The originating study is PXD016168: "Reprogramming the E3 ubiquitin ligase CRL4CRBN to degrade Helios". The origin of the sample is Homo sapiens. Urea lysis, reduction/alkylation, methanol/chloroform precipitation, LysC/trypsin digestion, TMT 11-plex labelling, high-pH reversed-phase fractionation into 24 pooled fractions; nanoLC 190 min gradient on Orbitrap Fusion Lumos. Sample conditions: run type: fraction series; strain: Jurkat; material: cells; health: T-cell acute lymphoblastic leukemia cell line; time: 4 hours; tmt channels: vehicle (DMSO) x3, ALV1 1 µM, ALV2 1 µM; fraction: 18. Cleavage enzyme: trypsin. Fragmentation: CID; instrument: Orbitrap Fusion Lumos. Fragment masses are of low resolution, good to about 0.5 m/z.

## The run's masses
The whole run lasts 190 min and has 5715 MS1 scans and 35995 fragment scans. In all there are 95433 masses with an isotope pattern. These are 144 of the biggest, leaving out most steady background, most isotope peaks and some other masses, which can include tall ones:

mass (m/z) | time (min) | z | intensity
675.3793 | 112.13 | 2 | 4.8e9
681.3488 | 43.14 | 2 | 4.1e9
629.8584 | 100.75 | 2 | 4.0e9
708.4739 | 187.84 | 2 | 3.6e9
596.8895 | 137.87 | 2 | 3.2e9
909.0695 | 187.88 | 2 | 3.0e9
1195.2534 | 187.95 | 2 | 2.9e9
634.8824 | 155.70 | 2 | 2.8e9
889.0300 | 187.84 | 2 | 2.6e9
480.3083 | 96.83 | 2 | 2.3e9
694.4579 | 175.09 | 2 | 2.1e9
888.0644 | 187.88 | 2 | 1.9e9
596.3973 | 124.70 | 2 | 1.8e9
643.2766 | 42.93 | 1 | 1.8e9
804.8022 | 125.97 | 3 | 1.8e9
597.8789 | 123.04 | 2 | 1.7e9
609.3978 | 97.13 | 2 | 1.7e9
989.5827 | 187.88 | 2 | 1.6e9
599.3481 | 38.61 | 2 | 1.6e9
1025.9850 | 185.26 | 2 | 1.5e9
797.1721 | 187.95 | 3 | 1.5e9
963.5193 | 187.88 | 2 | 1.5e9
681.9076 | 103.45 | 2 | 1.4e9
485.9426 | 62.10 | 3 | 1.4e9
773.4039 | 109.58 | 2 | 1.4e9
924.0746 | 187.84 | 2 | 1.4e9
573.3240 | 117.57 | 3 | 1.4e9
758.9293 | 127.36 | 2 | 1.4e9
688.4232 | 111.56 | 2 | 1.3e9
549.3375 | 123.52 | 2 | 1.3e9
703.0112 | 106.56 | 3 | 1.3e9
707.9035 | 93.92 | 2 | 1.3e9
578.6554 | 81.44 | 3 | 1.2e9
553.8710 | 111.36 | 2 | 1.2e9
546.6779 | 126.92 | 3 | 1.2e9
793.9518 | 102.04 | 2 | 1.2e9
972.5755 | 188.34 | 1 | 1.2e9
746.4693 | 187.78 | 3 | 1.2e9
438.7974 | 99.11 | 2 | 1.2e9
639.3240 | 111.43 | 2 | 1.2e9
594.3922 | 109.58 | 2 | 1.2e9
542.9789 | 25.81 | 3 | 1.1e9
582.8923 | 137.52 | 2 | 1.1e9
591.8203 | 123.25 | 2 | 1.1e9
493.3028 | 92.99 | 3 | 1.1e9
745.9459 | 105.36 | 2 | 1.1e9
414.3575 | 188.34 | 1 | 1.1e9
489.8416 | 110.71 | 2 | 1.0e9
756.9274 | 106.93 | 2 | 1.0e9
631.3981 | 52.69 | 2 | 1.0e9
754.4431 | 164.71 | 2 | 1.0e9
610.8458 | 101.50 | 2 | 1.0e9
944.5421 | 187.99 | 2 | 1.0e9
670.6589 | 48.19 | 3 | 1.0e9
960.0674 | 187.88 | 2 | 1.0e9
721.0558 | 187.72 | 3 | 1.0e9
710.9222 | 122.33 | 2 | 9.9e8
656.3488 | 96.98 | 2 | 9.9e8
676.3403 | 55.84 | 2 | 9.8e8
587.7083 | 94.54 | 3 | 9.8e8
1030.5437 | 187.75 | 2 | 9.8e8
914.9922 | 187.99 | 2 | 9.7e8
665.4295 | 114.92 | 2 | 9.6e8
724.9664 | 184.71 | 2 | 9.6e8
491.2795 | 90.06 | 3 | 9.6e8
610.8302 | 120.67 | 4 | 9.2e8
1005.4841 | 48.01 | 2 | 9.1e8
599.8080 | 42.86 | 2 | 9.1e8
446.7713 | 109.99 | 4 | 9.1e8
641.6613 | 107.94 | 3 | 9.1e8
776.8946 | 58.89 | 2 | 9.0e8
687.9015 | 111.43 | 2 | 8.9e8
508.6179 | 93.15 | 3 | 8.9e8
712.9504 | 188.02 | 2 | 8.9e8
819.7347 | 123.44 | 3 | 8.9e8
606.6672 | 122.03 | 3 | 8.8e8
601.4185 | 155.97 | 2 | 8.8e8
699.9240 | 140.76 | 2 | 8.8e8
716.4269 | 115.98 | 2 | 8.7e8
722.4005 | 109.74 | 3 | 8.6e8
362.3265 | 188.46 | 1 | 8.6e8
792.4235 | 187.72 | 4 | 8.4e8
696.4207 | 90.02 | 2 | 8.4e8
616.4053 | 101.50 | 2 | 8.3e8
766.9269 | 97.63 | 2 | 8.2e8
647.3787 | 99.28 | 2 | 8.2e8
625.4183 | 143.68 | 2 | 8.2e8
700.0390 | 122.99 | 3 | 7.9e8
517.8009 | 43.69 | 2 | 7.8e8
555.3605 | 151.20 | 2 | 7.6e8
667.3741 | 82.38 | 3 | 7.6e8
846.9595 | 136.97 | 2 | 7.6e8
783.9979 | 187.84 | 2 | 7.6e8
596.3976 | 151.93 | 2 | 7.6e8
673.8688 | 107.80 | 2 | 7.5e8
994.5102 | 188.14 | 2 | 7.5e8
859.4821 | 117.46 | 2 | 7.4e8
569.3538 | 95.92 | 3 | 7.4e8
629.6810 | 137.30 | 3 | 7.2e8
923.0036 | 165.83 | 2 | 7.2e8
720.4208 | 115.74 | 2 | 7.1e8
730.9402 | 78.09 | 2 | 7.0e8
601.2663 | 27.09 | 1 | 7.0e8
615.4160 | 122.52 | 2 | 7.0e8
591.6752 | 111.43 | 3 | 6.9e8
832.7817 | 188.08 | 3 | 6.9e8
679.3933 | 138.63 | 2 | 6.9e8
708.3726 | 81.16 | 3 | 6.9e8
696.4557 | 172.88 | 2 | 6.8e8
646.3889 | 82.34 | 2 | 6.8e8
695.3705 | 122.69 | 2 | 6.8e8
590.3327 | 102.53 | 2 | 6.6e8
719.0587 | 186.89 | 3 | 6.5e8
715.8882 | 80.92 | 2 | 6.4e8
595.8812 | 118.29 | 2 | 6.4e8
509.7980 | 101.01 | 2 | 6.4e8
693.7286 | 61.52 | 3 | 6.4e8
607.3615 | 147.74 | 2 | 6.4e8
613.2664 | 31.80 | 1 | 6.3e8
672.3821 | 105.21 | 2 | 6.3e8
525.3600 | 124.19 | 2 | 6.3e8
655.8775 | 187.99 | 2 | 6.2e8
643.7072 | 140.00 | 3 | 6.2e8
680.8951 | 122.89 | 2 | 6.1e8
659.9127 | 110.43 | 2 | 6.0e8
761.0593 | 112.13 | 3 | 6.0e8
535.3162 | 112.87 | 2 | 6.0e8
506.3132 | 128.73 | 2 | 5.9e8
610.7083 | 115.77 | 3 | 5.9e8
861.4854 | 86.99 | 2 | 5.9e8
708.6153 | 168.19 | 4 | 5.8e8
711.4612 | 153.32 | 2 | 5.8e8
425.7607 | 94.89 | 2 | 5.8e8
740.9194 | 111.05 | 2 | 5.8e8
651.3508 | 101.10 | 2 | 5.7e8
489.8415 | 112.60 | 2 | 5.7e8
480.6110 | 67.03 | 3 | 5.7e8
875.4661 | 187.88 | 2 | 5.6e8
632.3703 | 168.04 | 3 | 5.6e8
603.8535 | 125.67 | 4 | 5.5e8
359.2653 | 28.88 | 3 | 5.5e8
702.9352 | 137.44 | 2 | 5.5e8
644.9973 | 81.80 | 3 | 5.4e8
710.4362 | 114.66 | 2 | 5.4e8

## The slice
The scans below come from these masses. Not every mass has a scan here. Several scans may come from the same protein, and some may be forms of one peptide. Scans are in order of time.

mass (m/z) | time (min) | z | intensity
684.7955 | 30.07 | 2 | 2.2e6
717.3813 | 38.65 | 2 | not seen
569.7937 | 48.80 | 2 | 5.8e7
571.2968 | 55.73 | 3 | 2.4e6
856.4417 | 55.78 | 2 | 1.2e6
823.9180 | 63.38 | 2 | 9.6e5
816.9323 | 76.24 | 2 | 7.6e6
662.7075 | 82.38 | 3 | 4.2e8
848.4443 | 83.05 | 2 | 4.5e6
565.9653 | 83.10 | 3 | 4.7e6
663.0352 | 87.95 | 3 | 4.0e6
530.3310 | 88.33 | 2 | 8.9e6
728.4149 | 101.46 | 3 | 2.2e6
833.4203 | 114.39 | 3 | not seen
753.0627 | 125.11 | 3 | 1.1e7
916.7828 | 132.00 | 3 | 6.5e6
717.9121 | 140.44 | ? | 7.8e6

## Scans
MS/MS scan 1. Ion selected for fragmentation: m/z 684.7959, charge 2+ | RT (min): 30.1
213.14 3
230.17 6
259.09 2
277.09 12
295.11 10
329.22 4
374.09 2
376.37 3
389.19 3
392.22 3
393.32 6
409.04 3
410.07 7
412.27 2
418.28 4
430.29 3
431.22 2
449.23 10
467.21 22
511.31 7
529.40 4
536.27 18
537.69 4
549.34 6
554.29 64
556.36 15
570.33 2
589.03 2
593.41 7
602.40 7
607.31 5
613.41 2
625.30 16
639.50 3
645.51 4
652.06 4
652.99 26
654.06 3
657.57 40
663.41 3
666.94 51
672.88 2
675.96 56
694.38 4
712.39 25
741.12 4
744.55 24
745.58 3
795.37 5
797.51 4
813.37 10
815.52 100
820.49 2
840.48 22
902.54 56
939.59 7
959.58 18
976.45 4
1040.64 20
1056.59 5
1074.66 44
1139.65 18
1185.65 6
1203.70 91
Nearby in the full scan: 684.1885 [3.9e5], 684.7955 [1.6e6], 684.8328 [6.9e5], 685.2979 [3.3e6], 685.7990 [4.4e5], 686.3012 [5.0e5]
Ions assigned:
y2-H2O 277.09
y2 295.11
y3-H2O 392.22
b1 393.32
y4-H2O 449.23
y4 467.21
y5-H2O 536.27
y5 554.29
b2 556.36
y6-H2O 607.31
y6 625.30
b3-H2O 639.50
b3 657.57
precursor-H2O++ 675.96
y7-H2O 694.38
y7 712.39
b4 744.55
b4 isotope 745.58
y8-H2O 795.37
b5-H2O 797.51
y8 813.37
b5 815.52
b6 902.54
b7 959.58
y9 976.45
b8-H2O 1056.59
b8 1074.66
b9-H2O 1185.65
b9 1203.70
Assignment: (tmt)-YYTSASGDEM(ox)
Assignment confidence: very strong, 99%
Other contenders: -

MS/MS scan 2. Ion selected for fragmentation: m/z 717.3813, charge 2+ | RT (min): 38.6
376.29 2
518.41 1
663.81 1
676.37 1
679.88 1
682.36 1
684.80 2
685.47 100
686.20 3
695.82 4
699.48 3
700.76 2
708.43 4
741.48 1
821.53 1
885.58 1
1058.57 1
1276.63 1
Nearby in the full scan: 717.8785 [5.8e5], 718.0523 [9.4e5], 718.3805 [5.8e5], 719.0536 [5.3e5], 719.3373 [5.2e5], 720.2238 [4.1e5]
Ions assigned:
y1 376.29
y3 518.41
precursor-H2O++ 708.43
b8 1058.57
Assignment: (tmt)-STMGYM(ox)AAK(tmt)
Assignment confidence: weak, 60%
Other contenders: -

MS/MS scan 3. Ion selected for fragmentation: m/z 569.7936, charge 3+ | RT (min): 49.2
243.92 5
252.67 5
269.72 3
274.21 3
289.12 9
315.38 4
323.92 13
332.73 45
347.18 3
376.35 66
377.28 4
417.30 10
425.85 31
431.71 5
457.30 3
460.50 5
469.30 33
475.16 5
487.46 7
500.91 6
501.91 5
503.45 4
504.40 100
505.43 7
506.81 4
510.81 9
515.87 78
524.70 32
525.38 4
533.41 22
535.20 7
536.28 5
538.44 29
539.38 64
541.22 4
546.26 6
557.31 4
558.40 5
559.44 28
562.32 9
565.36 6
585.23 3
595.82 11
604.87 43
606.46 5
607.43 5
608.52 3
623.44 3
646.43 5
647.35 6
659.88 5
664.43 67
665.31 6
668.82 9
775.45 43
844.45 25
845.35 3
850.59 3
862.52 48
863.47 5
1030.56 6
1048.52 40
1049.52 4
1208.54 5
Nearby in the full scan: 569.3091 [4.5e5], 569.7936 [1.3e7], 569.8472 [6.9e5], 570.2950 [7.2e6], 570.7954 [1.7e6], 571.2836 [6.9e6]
Ions assigned: no assignments
Assignment: none found

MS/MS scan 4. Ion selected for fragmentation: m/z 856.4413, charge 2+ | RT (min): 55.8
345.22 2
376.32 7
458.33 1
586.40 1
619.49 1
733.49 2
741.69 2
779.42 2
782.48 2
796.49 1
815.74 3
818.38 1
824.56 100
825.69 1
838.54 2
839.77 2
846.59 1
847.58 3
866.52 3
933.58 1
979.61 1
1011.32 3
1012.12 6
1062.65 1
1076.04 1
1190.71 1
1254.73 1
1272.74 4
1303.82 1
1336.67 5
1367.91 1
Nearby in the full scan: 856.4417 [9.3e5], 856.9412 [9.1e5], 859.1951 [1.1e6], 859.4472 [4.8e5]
Ions assigned:
y1 376.32
y4 619.49
b4 733.49
b5 846.59
precursor-H2O++ 847.58
y6 866.52
b6 933.58
b10 1336.67
Assignment: (tmt)-DIQM(ox)ISC(cam)GADK(tmt)
Assignment confidence: very strong, 99%
Other contenders: -

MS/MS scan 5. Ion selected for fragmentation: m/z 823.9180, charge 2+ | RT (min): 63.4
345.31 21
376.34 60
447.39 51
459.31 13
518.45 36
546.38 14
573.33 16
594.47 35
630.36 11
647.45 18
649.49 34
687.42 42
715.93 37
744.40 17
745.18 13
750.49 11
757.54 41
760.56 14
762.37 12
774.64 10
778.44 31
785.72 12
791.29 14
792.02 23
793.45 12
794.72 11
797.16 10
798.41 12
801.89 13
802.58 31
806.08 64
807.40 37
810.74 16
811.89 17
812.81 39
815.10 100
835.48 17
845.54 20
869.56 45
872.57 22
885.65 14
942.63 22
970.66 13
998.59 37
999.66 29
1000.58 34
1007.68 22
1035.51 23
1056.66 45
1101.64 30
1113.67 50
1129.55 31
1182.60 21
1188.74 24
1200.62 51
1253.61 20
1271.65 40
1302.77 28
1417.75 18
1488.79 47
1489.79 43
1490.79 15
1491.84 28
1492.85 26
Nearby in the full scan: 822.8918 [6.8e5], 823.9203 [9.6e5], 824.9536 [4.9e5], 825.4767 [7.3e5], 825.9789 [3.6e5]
Ions assigned:
b1 345.31
y1 376.34
y2 447.39
b2 459.31
y3 518.45
b3 546.38
b4-NH3 630.36
b4 647.45
y4 649.49
a5 750.49
b5 778.44
precursor-H2O++ 815.10
b6 835.48
y6 869.56
b7 998.59
b7 isotope 999.66
y7 1000.58
y8 1101.64
b8 1129.55
b9-H2O 1182.60
y9 1188.74
b9 1200.62
b10-H2O 1253.61
b10 1271.65
y10 1302.77
Assignment: (tmt)-DNSTMGYMAAK(tmt)
Assignment confidence: very strong, 99%
Other contenders: -

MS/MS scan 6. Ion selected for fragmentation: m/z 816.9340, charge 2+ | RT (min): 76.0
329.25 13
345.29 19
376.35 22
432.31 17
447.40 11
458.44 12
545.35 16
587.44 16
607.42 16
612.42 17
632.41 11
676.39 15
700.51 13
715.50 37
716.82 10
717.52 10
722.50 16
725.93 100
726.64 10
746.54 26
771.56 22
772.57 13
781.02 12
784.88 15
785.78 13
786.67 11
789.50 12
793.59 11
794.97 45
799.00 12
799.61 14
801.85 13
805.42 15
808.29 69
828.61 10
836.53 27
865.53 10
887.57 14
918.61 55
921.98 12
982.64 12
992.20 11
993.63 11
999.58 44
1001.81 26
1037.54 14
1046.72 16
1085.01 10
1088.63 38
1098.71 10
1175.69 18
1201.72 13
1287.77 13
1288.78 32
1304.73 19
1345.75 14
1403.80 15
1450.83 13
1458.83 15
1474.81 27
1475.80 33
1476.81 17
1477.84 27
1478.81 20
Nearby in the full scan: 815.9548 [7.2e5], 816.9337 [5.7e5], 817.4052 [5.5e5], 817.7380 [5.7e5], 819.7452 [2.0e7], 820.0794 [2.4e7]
Ions assigned:
b1 345.29
b2 432.31
y4 458.44
b3 545.35
b4 632.41
y6 715.50
b5 746.54
a6 789.50
b6-H2O or y7-NH3 799.61
precursor-H2O++ 808.29
y8 887.57
b7 918.61
y10 1088.63
b9 1175.69
y11 1201.72
y12 1288.78
b11 1345.75
b12 1458.83
Assignment: (tmt)-DSLSNATPC(cam)AVLR
Assignment confidence: very strong, 99%
Other contenders: -

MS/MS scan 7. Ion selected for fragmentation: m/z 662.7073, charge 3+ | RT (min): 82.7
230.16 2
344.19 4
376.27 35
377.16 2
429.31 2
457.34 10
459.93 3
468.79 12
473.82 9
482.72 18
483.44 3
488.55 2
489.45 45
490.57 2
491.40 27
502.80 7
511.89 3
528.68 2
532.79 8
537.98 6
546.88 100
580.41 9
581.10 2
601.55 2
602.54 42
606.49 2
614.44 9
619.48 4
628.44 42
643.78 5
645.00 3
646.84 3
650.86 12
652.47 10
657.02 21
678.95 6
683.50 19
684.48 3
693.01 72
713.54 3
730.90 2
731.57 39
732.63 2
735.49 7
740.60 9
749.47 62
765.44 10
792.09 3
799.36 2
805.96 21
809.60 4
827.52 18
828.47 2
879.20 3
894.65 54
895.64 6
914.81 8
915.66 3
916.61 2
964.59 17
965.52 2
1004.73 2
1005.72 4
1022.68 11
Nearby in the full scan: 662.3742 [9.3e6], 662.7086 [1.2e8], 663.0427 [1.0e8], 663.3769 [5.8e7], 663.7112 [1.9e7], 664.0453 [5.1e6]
Ions assigned:
b1 344.19
y1 376.27
y1 isotope 377.16
b2 457.34
b7-H2O++ 473.82
b7++ 482.72
y2 489.45
y2 isotope 490.57
y6++ 511.89
b8++ 546.88
y7++ 580.41
y3 602.54
b9++ 628.44
y9++ 652.47
precursor-H2O+++ 657.02
b4 683.50
b4 isotope 684.48
b10++ 693.01
y4-H2O 713.54
y4 731.57
y4 isotope 732.63
b11-H2O++ or b5 740.60
b11++ 749.47
y11++ 765.44
b12++ 805.96
b6 827.52
b6 isotope 828.47
y5 894.65
y5 isotope 895.64
b7 964.59
b7 isotope 965.52
y6 1022.68
Assignment: (tmt)-NIPEGSHQYELLK(tmt)
Assignment confidence: very strong, 99%
Other contenders: -

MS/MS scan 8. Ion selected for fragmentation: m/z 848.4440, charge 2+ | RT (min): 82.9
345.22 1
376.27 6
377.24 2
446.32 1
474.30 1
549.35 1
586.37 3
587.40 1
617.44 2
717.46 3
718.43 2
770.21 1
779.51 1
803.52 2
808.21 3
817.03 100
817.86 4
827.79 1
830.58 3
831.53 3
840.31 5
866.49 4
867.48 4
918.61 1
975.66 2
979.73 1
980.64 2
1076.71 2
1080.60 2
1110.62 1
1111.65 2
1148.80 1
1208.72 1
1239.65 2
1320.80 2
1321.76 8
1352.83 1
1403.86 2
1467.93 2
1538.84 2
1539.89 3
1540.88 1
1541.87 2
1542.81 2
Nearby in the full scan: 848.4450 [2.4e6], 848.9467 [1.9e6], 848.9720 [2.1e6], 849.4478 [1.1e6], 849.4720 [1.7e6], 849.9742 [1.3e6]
Against scan 4, this peptide measures about 15.99 Da lighter. Recurring here: scan 4's y1 and y6. Shifted by that mass: scan 4's b4 to 717.46, b5 to 830.58, b10 to 1320.80.
Ions assigned:
b1 345.22
y1 376.27
y1 isotope 377.24
b3 586.37
b3 isotope 587.40
b4 717.46
b5 830.58
y6 866.49
b10 1320.80
Assignment: (tmt)-DIQMISC(cam)GADK(tmt)
Assignment confidence: strong, 90%
Other contenders: -

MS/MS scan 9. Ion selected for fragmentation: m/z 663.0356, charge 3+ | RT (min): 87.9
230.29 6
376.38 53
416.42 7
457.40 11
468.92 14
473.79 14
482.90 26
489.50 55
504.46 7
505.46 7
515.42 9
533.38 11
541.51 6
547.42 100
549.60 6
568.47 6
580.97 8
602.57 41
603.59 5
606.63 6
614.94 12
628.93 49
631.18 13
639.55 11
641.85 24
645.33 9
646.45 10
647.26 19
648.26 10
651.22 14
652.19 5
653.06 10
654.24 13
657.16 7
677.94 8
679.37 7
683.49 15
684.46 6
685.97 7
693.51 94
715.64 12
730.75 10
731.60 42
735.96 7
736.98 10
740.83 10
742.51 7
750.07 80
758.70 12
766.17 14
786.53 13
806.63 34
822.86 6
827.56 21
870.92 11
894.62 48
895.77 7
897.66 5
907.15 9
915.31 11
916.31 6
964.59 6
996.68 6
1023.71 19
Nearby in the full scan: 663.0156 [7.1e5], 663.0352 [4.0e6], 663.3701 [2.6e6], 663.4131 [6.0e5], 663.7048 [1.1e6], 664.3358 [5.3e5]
Compared with scan 7, the neutral mass is about 0.98 Da heavier. Recurring here: that scan's b7, b7++, b9++, y1, y2, y3, y4 and y5.
Ions assigned:
y1 376.38
b2 457.40
b7++ 482.90
y2 489.50
b8++ 547.42
y7++ 580.97
y3 602.57
y3 isotope 603.59
b9++ 628.93
y9++ 653.06
precursor-H2O+++ 657.16
b4 683.49
b10++ 693.51
y4 731.60
b11++ 750.07
y11++ 766.17
b12++ 806.63
b6 827.56
y5 894.62
y5 isotope 895.77
b7 964.59
y6 1023.71
Assignment: (tmt)-NIPEGSHQ(deam)YELLK(tmt)
Assignment confidence: very strong, 99%
Other contenders: -

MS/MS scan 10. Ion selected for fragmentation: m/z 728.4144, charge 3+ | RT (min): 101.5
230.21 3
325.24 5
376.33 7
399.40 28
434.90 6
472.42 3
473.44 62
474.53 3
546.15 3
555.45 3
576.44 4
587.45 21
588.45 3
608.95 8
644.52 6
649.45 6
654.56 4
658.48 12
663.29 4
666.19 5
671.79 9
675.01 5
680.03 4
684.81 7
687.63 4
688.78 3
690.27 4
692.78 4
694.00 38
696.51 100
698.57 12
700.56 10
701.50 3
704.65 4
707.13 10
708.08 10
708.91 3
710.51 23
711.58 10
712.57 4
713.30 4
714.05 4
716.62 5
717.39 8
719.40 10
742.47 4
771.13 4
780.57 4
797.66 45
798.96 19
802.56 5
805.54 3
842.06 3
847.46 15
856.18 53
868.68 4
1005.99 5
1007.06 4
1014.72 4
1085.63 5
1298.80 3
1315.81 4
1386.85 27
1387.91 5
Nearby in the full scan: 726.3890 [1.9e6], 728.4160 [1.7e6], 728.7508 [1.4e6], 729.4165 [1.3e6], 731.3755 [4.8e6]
Ions assigned:
b6++ 325.24
y1 376.33
y5++ 399.40
y6++ 434.90
y2 473.44
y2 isotope 474.53
y3 587.45
y3 isotope 588.45
b12++ 658.48
y16+++ 671.79
b13++ 694.00
y4 700.56
y4 isotope 701.50
y11-H2O++ 710.51
y11++ 719.40
b14++ 742.47
y5-NH3 780.57
y5 797.66
b15++ 798.96
b16++ 856.18
y6 868.68
b10 1085.63
b12 1315.81
b13 1386.85
b13 isotope 1387.91
Assignment: VAPDEHPILLTEAPLNPK(tmt)
Assignment confidence: very strong, 99%
Other contenders: -

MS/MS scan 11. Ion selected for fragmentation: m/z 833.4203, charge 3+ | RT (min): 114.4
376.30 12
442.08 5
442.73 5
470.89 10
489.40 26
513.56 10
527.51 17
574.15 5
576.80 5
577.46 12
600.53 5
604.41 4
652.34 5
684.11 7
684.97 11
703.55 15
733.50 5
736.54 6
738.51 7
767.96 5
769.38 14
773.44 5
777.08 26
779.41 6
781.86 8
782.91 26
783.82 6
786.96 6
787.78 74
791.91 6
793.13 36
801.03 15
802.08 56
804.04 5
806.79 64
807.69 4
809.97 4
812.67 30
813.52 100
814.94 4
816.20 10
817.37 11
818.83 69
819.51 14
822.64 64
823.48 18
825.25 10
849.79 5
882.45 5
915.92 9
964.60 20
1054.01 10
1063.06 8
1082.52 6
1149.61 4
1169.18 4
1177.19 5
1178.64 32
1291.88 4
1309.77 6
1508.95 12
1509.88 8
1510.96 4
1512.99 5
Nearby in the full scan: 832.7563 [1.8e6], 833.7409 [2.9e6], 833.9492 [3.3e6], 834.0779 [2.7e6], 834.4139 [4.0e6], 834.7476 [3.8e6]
Ions assigned: no assignments
Assignment: no peptide assigned

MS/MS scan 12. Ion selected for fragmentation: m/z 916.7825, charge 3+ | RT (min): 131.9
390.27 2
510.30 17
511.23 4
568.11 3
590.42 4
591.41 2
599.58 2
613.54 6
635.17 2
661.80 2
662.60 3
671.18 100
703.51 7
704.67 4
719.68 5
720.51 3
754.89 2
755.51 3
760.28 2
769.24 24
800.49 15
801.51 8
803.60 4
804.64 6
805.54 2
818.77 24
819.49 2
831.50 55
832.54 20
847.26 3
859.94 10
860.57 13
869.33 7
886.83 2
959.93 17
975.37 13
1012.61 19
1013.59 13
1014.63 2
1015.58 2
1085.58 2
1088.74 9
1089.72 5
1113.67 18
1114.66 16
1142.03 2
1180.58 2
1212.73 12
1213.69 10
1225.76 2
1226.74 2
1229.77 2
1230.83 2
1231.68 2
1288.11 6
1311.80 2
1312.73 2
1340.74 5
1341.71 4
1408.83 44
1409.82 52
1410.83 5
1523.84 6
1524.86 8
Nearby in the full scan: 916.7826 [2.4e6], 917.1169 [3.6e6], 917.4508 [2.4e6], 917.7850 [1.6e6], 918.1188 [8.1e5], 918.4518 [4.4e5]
Ions assigned:
b1 390.27
b3 590.42
b3 isotope 591.41
b8++ 613.54
b9++ 671.18
b4 703.51
b4 isotope 704.67
b10++ 719.68
b11++ 769.24
y6 800.49
y6 isotope 801.51
a5 803.60
b12++ 818.77
b13-H2O++ 859.94
b13++ 869.33
y16++ 959.93
b15++ 975.37
y8 1012.61
y8 isotope 1013.59
b7 1088.74
b7 isotope 1089.72
y9 1113.67
y9 isotope 1114.66
y10 1212.73
y10 isotope 1213.69
b8 1225.76
y11 1311.80
a9 1312.73
b9 1340.74
b9 isotope 1341.71
y12 1408.83
a10 1409.82
y13 1523.84
Assignment: (tmt)-C(cam)LSLQPC(cam)HDPVVTPDGYLYER
Assignment confidence: very strong, 99%
Other contenders: -

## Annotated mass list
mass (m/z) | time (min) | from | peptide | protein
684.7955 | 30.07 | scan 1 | (tmt)-YYTSASGDEM(ox) | HSP90AA1
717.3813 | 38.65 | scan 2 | (tmt)-STMGYM(ox)AAK(tmt) (uncertain) | HSP90AA1, if the peptide is right
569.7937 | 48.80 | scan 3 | unknown | -
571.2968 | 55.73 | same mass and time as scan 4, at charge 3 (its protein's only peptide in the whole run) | (tmt)-DIQM(ox)ISC(cam)GADK(tmt) | WDR62 (rests on one peptide)
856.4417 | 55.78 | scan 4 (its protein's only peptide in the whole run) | (tmt)-DIQM(ox)ISC(cam)GADK(tmt) | WDR62 (rests on one peptide)
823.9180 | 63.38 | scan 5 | (tmt)-DNSTMGYMAAK(tmt) | HSP90AA1
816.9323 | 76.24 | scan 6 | (tmt)-DSLSNATPC(cam)AVLR | NOSIP
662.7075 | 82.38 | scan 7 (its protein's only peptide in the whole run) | (tmt)-NIPEGSHQYELLK(tmt) | MOB1A (or a close relative) (rests on one peptide)
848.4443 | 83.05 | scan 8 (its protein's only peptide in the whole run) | (tmt)-DIQMISC(cam)GADK(tmt) | WDR62 (rests on one peptide)
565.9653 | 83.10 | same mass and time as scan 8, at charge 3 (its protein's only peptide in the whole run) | (tmt)-DIQMISC(cam)GADK(tmt) | WDR62 (rests on one peptide)
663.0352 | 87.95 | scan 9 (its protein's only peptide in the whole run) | (tmt)-NIPEGSHQ(deam)YELLK(tmt) | MOB1A (or a close relative) (rests on one peptide)
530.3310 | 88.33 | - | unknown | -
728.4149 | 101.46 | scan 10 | VAPDEHPILLTEAPLNPK(tmt) | ACTBL2
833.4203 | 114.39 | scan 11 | unknown | -
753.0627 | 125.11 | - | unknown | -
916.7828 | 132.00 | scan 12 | (tmt)-C(cam)LSLQPC(cam)HDPVVTPDGYLYER | NOSIP
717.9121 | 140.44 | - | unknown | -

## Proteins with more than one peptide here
- Scans 1 and 5: 2 peptides of Heat shock protein HSP 90-alpha (HSP90AA1, P07900). These scans cover residues 465-474 and 621-631 of its 732 residues. Scan 2 may belong here too.
- Scans 6 and 12: 2 peptides of Nitric oxide synthase-interacting protein (NOSIP, Q9Y314). These scans cover residues 47-67 and 228-240 of its 301 residues.